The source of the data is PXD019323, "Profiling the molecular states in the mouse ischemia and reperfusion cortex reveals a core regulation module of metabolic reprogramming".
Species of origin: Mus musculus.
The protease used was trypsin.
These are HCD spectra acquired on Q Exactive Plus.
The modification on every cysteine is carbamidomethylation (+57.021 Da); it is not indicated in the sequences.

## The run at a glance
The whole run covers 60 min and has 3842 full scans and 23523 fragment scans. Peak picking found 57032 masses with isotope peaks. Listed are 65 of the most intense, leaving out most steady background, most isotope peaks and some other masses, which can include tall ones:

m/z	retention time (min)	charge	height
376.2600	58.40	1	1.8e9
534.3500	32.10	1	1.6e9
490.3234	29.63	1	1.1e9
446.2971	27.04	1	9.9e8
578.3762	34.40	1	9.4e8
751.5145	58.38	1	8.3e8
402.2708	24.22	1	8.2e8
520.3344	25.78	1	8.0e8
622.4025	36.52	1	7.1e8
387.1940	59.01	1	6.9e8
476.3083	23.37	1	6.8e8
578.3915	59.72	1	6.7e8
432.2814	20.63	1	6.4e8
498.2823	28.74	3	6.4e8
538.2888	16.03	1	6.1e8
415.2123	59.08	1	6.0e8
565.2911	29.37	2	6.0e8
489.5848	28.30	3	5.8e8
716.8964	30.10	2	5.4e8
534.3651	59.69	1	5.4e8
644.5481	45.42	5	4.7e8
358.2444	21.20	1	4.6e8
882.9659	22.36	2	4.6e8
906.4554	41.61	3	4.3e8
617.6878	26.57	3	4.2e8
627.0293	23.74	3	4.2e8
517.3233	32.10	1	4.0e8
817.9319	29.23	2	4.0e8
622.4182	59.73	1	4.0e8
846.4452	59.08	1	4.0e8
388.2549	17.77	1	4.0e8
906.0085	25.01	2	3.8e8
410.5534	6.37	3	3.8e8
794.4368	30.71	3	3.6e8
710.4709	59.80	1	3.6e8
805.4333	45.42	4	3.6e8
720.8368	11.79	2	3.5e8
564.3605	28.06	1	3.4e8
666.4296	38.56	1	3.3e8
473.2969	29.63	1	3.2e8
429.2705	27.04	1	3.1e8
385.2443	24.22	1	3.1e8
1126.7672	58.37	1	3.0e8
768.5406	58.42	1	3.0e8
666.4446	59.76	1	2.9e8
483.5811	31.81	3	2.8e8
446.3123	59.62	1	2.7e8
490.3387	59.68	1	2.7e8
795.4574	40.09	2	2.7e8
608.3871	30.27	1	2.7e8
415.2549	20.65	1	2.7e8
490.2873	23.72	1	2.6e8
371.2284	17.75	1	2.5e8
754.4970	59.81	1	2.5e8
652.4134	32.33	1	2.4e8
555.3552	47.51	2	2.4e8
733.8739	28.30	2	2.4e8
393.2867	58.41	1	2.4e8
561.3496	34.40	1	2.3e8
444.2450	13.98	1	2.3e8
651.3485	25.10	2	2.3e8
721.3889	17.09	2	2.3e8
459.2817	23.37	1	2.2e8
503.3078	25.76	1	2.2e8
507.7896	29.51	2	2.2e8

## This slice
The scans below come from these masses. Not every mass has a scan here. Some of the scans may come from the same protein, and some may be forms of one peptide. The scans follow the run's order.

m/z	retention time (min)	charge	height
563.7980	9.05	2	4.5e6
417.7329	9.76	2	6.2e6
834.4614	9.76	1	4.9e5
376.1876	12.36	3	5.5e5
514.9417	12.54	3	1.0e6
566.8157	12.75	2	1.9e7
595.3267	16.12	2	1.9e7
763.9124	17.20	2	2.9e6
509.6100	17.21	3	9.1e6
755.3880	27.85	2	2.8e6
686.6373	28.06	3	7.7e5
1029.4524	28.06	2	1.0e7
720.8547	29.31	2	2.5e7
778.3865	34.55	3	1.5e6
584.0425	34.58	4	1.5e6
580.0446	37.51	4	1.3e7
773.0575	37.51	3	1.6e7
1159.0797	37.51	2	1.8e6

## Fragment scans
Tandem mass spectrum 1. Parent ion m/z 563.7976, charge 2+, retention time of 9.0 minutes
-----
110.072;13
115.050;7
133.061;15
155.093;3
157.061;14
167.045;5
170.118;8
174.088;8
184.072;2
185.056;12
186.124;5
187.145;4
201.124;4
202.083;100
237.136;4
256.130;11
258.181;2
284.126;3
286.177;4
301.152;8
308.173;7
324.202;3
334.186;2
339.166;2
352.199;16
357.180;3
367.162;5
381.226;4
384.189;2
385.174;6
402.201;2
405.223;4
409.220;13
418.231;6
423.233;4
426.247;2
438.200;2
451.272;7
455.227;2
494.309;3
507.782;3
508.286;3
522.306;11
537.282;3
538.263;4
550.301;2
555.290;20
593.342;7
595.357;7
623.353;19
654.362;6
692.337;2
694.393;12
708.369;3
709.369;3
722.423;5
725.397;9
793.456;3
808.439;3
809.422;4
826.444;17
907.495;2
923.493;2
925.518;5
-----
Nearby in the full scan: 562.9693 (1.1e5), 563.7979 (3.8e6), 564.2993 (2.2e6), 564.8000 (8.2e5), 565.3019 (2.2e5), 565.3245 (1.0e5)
Ranking: {"SNVTAVHK[hydroxyisobutyryl]AN": "90%"}
Matched peaks:
y1+: 133.061
y3+: 418.231
y4+: 555.290
y5+: 654.362
y6+: 725.397
y7+: 826.444
y8+: 925.518
b2+: 202.083
b3+: 301.152
b4+: 402.201
b7+: 709.369
b8+: 923.493
y1-H2O+: 115.050
y4-H2O+: 537.282
y4-NH3+: 538.263
y6-NH3+: 708.369
y7-H2O+: 808.439
y7-NH3+: 809.422
y8-H2O+: 907.495
b2-H2O+: 184.072
b2-NH3+: 185.056
b3-NH3+: 284.126
b4-H2O+: 384.189
b4-NH3+: 385.174
b5-H2O+: 455.227
b7-NH3+: 692.337
a2+: 174.088
int(VT): 201.124
int(VH): 237.136
int(K[hydroxyisobutyryl]A-CO): 258.181
int(K[hydroxyisobutyryl]A): 286.177
int(AVH): 308.173
int(HK[hydroxyisobutyryl]-CO): 324.202
int(HK[hydroxyisobutyryl]): 352.199
int(TAVH): 409.220
int(HK[hydroxyisobutyryl]A): 423.233
int(AVHK[hydroxyisobutyryl]): 522.306
imm(H): 110.072

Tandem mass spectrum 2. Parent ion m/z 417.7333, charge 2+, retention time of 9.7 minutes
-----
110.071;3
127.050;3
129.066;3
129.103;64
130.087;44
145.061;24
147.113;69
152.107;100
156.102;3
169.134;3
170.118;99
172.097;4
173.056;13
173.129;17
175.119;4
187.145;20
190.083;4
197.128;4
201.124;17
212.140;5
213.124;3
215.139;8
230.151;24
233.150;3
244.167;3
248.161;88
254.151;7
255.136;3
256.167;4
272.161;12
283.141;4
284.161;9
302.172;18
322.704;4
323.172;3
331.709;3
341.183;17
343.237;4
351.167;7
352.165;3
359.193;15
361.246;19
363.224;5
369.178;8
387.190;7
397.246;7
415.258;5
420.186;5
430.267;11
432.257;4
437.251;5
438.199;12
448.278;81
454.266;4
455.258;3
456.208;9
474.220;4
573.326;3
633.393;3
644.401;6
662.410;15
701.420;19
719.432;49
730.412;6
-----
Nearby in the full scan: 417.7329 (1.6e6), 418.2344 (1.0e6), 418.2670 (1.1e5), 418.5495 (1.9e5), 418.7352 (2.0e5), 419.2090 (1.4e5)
Ranking: {"DGK[hydroxyisobutyryl]SLTK": "90%"}
Matched peaks:
y1+: 147.113
y2+: 248.161
y3+: 361.246
y4+: 448.278
y5+: 662.410
y5++: 331.709
y6+: 719.432
b2+: 173.056
b3+: 387.190
b4+: 474.220
y1-H2O+: 129.103
y1-NH3+: 130.087
y2-H2O+: 230.151
y3-H2O+: 343.237
y4-H2O+: 430.267
y5-H2O+: 644.401
y5-H2O++: 322.704
y6-H2O+: 701.420
b3-H2O+: 369.178
b4-H2O+: 456.208
a2+: 145.061
a3+: 359.193
int(SL-CO): 173.129
int(LT-CO): 187.145
int(LT-H2O): 197.128
int(SL): 201.124
int(LT): 215.139
int(GK[hydroxyisobutyryl]-CO): 244.167
int(GK[hydroxyisobutyryl]): 272.161
int(K[hydroxyisobutyryl]S-H2O): 284.161
int(K[hydroxyisobutyryl]S): 302.172
int(K[hydroxyisobutyryl]SL-H2O): 397.246
int(K[hydroxyisobutyryl]SL): 415.258

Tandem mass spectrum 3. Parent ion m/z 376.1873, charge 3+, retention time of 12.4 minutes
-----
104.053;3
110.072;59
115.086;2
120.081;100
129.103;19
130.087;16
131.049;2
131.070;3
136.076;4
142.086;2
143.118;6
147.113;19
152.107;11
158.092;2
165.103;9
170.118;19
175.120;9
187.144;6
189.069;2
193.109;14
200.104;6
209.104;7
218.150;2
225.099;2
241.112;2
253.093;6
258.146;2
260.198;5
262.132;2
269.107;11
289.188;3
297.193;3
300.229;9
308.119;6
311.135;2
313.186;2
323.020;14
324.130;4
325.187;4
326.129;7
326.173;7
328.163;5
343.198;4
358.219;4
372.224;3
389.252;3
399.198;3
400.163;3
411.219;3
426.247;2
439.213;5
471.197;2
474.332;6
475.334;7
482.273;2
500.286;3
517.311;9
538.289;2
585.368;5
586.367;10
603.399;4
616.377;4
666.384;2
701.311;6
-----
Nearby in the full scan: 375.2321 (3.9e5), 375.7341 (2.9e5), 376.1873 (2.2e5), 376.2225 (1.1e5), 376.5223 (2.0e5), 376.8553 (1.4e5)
Ranking: {"HMGLFDHAAK": "99%"}
Matched peaks:
y1+: 147.113
y2+: 218.150
y3+: 289.188
y4+: 426.247
b2+: 269.107
b3+: 326.129
b4+: 439.213
b6+: 701.311
y1-H2O+: 129.103
y1-NH3+: 130.087
y5-H2O++: 262.132
b3-H2O+: 308.119
a2+: 241.112
a4+: 411.219
int(MG): 189.069
int(HA): 209.104
int(DH-CO): 225.099
int(DH): 253.093
int(DHA): 324.130
int(FDH): 400.163
int(FDHA): 471.197
imm(M): 104.053
imm(H): 110.072
imm(F): 120.081

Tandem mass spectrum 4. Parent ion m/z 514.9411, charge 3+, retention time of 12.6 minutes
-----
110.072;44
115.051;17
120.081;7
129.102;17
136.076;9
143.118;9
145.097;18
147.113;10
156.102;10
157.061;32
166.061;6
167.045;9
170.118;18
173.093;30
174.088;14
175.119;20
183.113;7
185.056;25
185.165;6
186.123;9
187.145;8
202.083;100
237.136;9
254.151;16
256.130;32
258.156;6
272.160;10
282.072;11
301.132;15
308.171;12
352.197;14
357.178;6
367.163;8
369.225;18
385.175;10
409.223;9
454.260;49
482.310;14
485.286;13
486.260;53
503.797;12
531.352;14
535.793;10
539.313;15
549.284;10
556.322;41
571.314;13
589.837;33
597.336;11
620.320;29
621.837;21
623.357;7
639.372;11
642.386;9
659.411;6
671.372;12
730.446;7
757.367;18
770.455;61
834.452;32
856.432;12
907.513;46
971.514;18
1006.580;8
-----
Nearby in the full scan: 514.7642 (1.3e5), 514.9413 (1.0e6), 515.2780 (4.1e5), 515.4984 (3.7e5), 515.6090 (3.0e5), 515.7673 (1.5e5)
Relative to scan 1, this peptide measures about 416.22 Da heavier. The peaks in common include that scan's b2+. Shifted by that mass: that scan's y1+ to 549.284 (y4+ here), y3+ to 834.452 (y6+ here), y4+ to 971.514 (y7+ here).
Ranking: {"SNVTAVHK[hydroxyisobutyryl]ANIM[Oxidation]R": "90%"}
Matched peaks:
y1+: 175.119
y4+: 549.284
y5+: 620.320
y6+: 834.452
y7+: 971.514
y7++: 486.260
y8++: 535.793
y9++: 571.314
y10++: 621.837
y11++: 671.372
b2+: 202.083
y2-CH4SO+: 258.156
y4-CH4SO+: 485.286
y5-CH4SO+: 556.322
y6-CH4SO+: 770.455
y7-CH4SO+: 907.513
y7-CH4SO++: 454.260
y8-CH4SO+: 1006.580
y8-CH4SO++: 503.797
y9-CH4SO++: 539.313
y10-CH4SO++: 589.837
y11-CH4SO++: 639.372
b2-NH3+: 185.056
b4-NH3+: 385.175
a2+: 174.088
int(VTA-H2O): 254.151
int(VTA): 272.160
int(AVH): 308.171
int(TAVH): 409.223
imm(H): 110.072

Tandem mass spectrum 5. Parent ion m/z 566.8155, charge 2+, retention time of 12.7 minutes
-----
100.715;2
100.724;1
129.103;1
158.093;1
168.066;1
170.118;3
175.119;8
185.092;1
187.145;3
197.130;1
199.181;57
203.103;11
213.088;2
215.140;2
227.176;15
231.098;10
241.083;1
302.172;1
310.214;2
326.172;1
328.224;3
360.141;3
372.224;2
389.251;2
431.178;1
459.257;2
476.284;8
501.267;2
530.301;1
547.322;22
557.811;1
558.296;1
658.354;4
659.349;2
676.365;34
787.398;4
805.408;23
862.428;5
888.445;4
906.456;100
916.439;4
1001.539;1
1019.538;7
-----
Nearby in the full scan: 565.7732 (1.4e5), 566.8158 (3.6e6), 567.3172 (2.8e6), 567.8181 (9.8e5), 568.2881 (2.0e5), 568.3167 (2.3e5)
Ranking: {"LITEEASK[hydroxyisobutyryl]R": "90%"}
Matched peaks:
y1+: 175.119
y2+: 389.251
y3+: 476.284
y4+: 547.322
y5+: 676.365
y6+: 805.408
y7+: 906.456
y8+: 1019.538
b2+: 227.176
b3+: 328.224
y1-NH3+: 158.093
y2-NH3+: 372.224
y3-NH3+: 459.257
y5-H2O+: 658.354
y6-H2O+: 787.398
y7-H2O+: 888.445
y8-H2O++: 501.267
b3-H2O+: 310.214
a2+: 199.181
parent-H2O++: 557.811
int(IT-CO): 187.145
int(IT-H2O): 197.130
int(TE-CO): 203.103
int(TE-H2O): 213.088
int(IT): 215.140
int(TE): 231.098
int(SK[hydroxyisobutyryl]): 302.172
int(TEE): 360.141
int(TEEA): 431.178

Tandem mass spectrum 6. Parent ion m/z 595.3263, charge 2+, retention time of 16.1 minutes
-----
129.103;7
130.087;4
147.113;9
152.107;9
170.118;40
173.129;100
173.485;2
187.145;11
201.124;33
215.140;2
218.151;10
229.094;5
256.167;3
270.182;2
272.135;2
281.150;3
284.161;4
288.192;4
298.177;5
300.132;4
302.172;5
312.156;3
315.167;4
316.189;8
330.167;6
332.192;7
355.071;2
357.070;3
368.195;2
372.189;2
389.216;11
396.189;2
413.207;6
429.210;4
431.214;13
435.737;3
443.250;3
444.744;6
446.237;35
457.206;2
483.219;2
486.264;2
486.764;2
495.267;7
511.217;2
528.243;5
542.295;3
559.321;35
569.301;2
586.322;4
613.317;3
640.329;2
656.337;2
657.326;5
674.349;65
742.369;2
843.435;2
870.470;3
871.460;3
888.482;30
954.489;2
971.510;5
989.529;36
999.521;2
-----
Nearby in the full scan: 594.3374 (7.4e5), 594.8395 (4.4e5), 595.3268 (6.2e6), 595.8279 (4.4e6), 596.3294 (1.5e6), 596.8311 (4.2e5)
Ranking: {"SLTK[hydroxyisobutyryl]DLGGNAK": "90%"}
Matched peaks:
y1+: 147.113
y2+: 218.151
y3+: 332.192
y4+: 389.216
y5+: 446.237
y6+: 559.321
y7+: 674.349
y8+: 888.482
y8++: 444.744
y9+: 989.529
y9++: 495.267
b2+: 201.124
b3+: 302.172
y1-H2O+: 129.103
y1-NH3+: 130.087
y3-NH3+: 315.167
y4-NH3+: 372.189
y5-NH3+: 429.210
y6-NH3+: 542.295
y7-H2O+: 656.337
y7-NH3+: 657.326
y8-H2O+: 870.470
y8-NH3+: 871.460
y8-H2O++: 435.737
y9-H2O+: 971.510
y9-H2O++: 486.264
b3-H2O+: 284.161
b5-H2O+: 613.317
b9-H2O+: 954.489
a2+: 173.129
parent-H2O++: 586.322
int(LT-CO): 187.145
int(LT): 215.140
int(GGN): 229.094
int(TK[hydroxyisobutyryl]-CO): 288.192
int(TK[hydroxyisobutyryl]-H2O): 298.177
int(GGNA): 300.132
int(TK[hydroxyisobutyryl]): 316.189
int(K[hydroxyisobutyryl]D): 330.167
int(TK[hydroxyisobutyryl]D-H2O): 413.207
int(TK[hydroxyisobutyryl]D): 431.214
int(K[hydroxyisobutyryl]DL): 443.250
y9-H2O++ M+1: 486.764

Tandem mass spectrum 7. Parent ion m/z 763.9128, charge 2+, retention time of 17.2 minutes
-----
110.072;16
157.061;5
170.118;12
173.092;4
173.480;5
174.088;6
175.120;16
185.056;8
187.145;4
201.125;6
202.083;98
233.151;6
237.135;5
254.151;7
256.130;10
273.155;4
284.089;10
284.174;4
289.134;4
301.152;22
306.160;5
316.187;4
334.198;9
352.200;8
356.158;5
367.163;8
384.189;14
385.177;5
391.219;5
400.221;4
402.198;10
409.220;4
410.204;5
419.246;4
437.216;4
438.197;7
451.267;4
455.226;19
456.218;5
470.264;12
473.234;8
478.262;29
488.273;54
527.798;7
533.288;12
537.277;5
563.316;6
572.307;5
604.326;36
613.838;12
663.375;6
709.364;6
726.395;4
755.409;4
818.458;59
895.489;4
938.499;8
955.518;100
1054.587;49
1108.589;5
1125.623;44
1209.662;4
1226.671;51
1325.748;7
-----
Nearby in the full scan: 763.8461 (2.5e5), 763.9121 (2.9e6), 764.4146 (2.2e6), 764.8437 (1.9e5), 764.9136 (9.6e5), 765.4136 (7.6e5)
Against scan 4, this peptide measures about 15.99 Da lighter. Recurring here: that scan's b2+ and y1+. Moved by the same mass, divided by the ion's charge: scan 4's y4+ to 533.288, y5+ to 604.326, y6+ to 818.458, y7+ to 955.518, y7++ to 478.262.
Ranking: {"SNVTAVHK[hydroxyisobutyryl]ANIMR": "90%"}
Matched peaks:
y1+: 175.120
y2+: 306.160
y3+: 419.246
y4+: 533.288
y5+: 604.326
y6+: 818.458
y7+: 955.518
y7++: 478.262
y8+: 1054.587
y8++: 527.798
y9+: 1125.623
y9++: 563.316
y10+: 1226.671
y10++: 613.838
y11+: 1325.748
y11++: 663.375
b2+: 202.083
b3+: 301.152
b4+: 402.198
b5+: 473.234
b6+: 572.307
b7+: 709.364
y2-NH3+: 289.134
y7-NH3+: 938.499
b2-NH3+: 185.056
b4-H2O+: 384.189
b4-NH3+: 385.177
b5-H2O+: 455.226
a2+: 174.088
a3+: 273.155
int(TA): 173.092
int(VT): 201.125
int(VH): 237.135
int(HK[hydroxyisobutyryl]): 352.200
int(K[hydroxyisobutyryl]AN): 400.221
int(TAVH): 409.220
int(VHK[hydroxyisobutyryl]): 451.267
int(HK[hydroxyisobutyryl]AN): 537.277
imm(H): 110.072

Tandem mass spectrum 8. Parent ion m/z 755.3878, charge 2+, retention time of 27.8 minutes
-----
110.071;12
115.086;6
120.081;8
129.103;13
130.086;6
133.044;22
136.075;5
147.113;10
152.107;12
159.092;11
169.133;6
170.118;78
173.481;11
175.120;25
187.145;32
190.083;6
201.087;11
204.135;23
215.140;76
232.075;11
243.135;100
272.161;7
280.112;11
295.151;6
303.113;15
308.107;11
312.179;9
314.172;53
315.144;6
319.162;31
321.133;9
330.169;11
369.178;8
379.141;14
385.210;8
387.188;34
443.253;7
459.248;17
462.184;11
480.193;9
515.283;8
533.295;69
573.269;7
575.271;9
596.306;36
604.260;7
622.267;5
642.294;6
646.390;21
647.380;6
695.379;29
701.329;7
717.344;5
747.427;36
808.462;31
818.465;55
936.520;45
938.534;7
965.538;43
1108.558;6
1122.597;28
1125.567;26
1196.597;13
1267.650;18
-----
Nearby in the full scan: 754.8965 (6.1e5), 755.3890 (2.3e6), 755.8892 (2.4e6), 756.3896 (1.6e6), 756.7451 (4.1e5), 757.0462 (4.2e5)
Ranking: {"IEAACFATIK[hydroxyisobutyryl]DGK": "90%"}
Matched peaks:
y1+: 147.113
y2+: 204.135
y3+: 319.162
y4+: 533.295
y6+: 747.427
y7+: 818.465
y8+: 965.538
y9+: 1125.567
y10+: 1196.597
y11+: 1267.650
b2+: 243.135
b3+: 314.172
b4+: 385.210
b10++: 596.306
y1-H2O+: 129.103
y1-NH3+: 130.086
y4-H2O+: 515.283
a2+: 215.140
int(EA): 201.087
int(AC): 232.075
int(CF-CO): 280.112
int(AAC): 303.113
int(CF): 308.107
int(K[hydroxyisobutyryl]D): 330.169
int(K[hydroxyisobutyryl]DG): 387.188
int(IK[hydroxyisobutyryl]D): 443.253
int(CFAT): 480.193
imm(F): 120.081
imm(C(cam)): 133.044

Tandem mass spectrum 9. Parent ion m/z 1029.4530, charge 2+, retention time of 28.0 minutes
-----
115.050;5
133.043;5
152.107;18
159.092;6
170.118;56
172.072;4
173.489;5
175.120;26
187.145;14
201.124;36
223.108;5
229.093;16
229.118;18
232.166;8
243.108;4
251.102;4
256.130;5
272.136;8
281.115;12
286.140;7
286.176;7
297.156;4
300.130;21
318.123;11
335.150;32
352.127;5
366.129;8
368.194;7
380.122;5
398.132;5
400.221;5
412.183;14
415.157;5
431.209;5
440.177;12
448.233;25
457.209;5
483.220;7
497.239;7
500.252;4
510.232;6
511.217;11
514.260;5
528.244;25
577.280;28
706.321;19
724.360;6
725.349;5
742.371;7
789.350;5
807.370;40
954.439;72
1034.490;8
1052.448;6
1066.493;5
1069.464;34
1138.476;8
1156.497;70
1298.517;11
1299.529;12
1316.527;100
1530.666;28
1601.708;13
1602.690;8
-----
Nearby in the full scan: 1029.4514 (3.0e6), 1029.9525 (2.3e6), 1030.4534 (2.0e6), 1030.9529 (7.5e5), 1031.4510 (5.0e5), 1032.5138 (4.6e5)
Ranking: {"DLGGNAK[hydroxyisobutyryl]CSDFTEEICR": "90%"}
Matched peaks:
y1+: 175.120
y2+: 335.150
y3+: 448.233
y4+: 577.280
y5+: 706.321
y6+: 807.370
y7+: 954.439
y8+: 1069.464
y9+: 1156.497
y10+: 1316.527
y11+: 1530.666
y12+: 1601.708
b2+: 229.118
b3+: 286.140
b5+: 457.209
b6+: 528.244
b7+: 742.371
y2-NH3+: 318.123
y3-NH3+: 431.209
y6-H2O+: 789.350
y8-NH3+: 1052.448
y9-H2O+: 1138.476
y10-H2O+: 1298.517
b5-NH3+: 440.177
b6-H2O+: 510.232
b6-NH3+: 511.217
b7-H2O+: 724.360
b7-NH3+: 725.349
a2+: 201.124
a6+: 500.252
int(GG): 115.050
int(GN): 172.072
int(GGN): 229.093
int(GNA): 243.108
int(AK[hydroxyisobutyryl]): 286.176
int(GGNA): 300.130
int(NAK[hydroxyisobutyryl]): 400.221
imm(C(cam)): 133.043
y10-H2O+ M+1: 1299.529

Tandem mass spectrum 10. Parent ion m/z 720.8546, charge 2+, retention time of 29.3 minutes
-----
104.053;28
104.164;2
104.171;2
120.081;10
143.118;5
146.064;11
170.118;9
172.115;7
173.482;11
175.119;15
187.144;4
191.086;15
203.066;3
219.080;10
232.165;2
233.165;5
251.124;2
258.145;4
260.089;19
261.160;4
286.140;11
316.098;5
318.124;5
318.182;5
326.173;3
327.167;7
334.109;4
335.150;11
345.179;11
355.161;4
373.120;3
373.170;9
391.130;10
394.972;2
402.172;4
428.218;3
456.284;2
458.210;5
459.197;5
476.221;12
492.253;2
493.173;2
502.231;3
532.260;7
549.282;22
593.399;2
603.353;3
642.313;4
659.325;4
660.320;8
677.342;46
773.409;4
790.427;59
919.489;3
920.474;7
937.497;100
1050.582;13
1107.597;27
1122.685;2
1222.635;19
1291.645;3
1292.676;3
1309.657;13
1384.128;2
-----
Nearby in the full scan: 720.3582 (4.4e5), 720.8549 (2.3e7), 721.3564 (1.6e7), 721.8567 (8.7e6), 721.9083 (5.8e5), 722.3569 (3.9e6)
Ranking: {"MSDGLFLQK[hydroxyisobutyryl]CR": "90%"}
Matched peaks:
y1+: 175.119
y2+: 335.150
y3+: 549.282
y4+: 677.342
y5+: 790.427
y6+: 937.497
y7+: 1050.582
y8+: 1107.597
y9+: 1222.635
y10+: 1309.657
b2+: 219.080
b3+: 334.109
b4+: 391.130
y2-NH3+: 318.124
y3-NH3+: 532.260
y4-NH3+: 660.320
y5-NH3+: 773.409
y6-NH3+: 920.474
y10-H2O+: 1291.645
b3-H2O+: 316.098
b4-H2O+: 373.120
a2+: 191.086
int(SD): 203.066
int(LF-CO): 233.165
int(SDG): 260.089
int(LF): 261.160
int(DGL): 286.140
int(GLF): 318.182
int(SDGL): 373.170
int(LQK[hydroxyisobutyryl]): 456.284
int(FLQK[hydroxyisobutyryl]): 603.353
imm(M): 104.053
imm(F): 120.081

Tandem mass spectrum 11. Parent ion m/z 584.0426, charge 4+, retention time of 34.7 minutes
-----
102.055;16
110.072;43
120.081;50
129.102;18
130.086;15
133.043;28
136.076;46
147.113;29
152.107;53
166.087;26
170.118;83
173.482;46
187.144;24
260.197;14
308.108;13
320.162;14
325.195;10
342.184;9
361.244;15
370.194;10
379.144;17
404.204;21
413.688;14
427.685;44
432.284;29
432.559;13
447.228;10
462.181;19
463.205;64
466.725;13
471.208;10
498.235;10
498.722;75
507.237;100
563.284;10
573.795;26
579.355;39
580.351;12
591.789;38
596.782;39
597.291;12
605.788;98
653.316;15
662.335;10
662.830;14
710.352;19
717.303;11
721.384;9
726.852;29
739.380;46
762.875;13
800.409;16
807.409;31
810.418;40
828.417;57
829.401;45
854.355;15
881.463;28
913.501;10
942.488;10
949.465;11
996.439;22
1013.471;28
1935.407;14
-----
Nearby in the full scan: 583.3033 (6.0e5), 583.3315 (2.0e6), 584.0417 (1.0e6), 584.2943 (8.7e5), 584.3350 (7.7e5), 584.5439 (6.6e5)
Ranking: {"HM[Oxidation]GLFDHAAK[hydroxyisobutyryl]IEAACFATIK": "90%"}
Matched peaks:
y1+: 147.113
y2+: 260.197
y3+: 361.244
y4+: 432.284
y5+: 579.355
y6+: 739.380
y6++: 370.194
y7+: 810.418
y8+: 881.463
b6+: 717.303
b7+: 854.355
b7++: 427.685
b8++: 463.205
b9+: 996.439
b9++: 498.722
b10++: 605.788
b11++: 662.335
b12++: 726.852
y1-H2O+: 129.102
y1-NH3+: 130.086
y14-NH3++: 800.409
b10-H2O++: 596.782
b11-H2O++: 653.316
int(CF): 308.108
int(FAT): 320.162
int(ACF): 379.144
imm(E): 102.055
imm(H): 110.072
imm(F): 120.081
imm(C(cam)): 133.043

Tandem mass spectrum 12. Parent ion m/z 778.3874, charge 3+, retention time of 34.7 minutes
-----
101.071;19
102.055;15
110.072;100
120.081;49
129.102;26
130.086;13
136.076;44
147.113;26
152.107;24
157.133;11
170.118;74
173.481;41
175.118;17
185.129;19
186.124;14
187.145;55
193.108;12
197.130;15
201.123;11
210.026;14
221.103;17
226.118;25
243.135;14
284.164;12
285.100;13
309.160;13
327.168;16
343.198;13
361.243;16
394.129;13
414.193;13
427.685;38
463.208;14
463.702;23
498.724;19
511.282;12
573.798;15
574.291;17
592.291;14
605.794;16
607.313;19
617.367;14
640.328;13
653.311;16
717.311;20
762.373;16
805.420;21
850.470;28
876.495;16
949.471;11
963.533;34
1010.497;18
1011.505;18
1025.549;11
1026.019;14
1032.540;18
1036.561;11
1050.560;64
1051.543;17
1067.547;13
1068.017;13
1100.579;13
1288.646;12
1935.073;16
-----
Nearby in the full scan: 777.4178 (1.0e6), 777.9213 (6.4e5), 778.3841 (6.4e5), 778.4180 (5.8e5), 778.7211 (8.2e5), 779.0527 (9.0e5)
The same neutral mass as scan 11, at another charge and at about the same time. Recurring here: that scan's b6+, b7++, b8++, b9++, b10++, y1+ and y3+.
Ranking: {"HM[Oxidation]GLFDHAAK[hydroxyisobutyryl]IEAACFATIK": "90%"}
Matched peaks:
y1+: 147.113
y3+: 361.243
y9+: 1010.497
b2+: 285.100
b6+: 717.311
b7++: 427.685
b8++: 463.208
b9++: 498.724
b10++: 605.794
b13++: 762.373
y1-H2O+: 129.102
y1-NH3+: 130.086
b2-CH4SO+: 221.103
b11-H2O++: 653.311
imm(E): 102.055
imm(H): 110.072
imm(F): 120.081
y9+ M+1: 1011.505

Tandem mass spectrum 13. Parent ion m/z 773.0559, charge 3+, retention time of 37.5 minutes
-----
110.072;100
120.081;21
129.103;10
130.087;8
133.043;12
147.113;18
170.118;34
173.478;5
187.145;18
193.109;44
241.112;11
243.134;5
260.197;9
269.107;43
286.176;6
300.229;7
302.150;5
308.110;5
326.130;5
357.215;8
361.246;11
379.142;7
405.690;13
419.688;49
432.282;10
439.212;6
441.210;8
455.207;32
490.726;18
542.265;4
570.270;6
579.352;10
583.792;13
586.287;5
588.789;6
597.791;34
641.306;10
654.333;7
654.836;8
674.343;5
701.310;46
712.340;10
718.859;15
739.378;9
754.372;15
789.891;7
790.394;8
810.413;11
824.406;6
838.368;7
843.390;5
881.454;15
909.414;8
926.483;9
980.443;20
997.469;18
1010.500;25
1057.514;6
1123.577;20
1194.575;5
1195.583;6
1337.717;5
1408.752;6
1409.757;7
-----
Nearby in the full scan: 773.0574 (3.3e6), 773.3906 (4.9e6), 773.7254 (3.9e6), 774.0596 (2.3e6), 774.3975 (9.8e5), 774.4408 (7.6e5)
Relative to scan 12, this peptide measures about 15.99 Da lighter. The peaks in common include that scan's y1+, y3+ and y9+. Moved by the same mass, divided by the ion's charge: scan 12's b2+ to 269.107, b6+ to 701.310, b7++ to 419.688, b8++ to 455.207, b9++ to 490.726.
Ranking: {"HMGLFDHAAK[hydroxyisobutyryl]IEAACFATIK": "90%"}
Matched peaks:
y1+: 147.113
y2+: 260.197
y3+: 361.246
y4+: 432.282
y5+: 579.352
y6+: 739.378
y7+: 810.413
y8+: 881.454
y9+: 1010.500
y10+: 1123.577
y11+: 1337.717
y12+: 1408.752
b2+: 269.107
b3+: 326.130
b4+: 439.212
b5+: 586.287
b6+: 701.310
b7+: 838.368
b7++: 419.688
b8+: 909.414
b8++: 455.207
b9+: 980.443
b9++: 490.726
b10+: 1194.575
b10++: 597.791
b11++: 654.333
b12++: 718.859
b13++: 754.372
b14++: 789.891
y1-H2O+: 129.103
y1-NH3+: 130.087
b10-H2O++: 588.789
a2+: 241.112
int(IE): 243.134
int(AK[hydroxyisobutyryl]): 286.176
int(AAK[hydroxyisobutyryl]): 357.215
int(ACF): 379.142
imm(H): 110.072
imm(F): 120.081
imm(C(cam)): 133.043
b11++ M+1: 654.836
b14++ M+1: 790.394
b10+ M+1: 1195.583
y12+ M+1: 1409.757

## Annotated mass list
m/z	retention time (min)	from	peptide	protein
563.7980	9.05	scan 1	SNVTAVHK[hydroxyisobutyryl]AN	Idh3a
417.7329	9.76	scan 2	DGK[hydroxyisobutyryl]SLTK	Idh3a
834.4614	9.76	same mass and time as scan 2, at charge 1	DGK[hydroxyisobutyryl]SLTK	Idh3a
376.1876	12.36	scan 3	HMGLFDHAAK	Idh3a
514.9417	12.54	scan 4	SNVTAVHK[hydroxyisobutyryl]ANIM[Oxidation]R	Idh3a
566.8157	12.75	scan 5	LITEEASK[hydroxyisobutyryl]R	Idh3a
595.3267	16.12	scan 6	SLTK[hydroxyisobutyryl]DLGGNAK	Idh3a
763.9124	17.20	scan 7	SNVTAVHK[hydroxyisobutyryl]ANIMR	Idh3a
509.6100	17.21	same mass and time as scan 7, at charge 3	SNVTAVHK[hydroxyisobutyryl]ANIMR	Idh3a
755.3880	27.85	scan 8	IEAACFATIK[hydroxyisobutyryl]DGK	Idh3a
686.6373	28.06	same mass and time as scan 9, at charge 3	DLGGNAK[hydroxyisobutyryl]CSDFTEEICR	Idh3a
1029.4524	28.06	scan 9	DLGGNAK[hydroxyisobutyryl]CSDFTEEICR	Idh3a
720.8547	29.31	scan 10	MSDGLFLQK[hydroxyisobutyryl]CR	Idh3a
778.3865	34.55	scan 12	HM[Oxidation]GLFDHAAK[hydroxyisobutyryl]IEAACFATIK	Idh3a
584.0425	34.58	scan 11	HM[Oxidation]GLFDHAAK[hydroxyisobutyryl]IEAACFATIK	Idh3a
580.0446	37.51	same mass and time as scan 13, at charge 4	HMGLFDHAAK[hydroxyisobutyryl]IEAACFATIK	Idh3a
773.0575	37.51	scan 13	HMGLFDHAAK[hydroxyisobutyryl]IEAACFATIK	Idh3a
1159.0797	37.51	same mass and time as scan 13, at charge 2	HMGLFDHAAK[hydroxyisobutyryl]IEAACFATIK	Idh3a

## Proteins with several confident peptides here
- Scans 1, 2, 3, 4, 5, 6, 7, 8, 9, 10, 11, 12 and 13: 10 peptides of Isocitrate dehydrogenase [NAD] subunit alpha, mitochondrial (Idh3a, Q9D6R2). These scans cover residues 170-178, 193-216 and 317-360 of its 366 residues.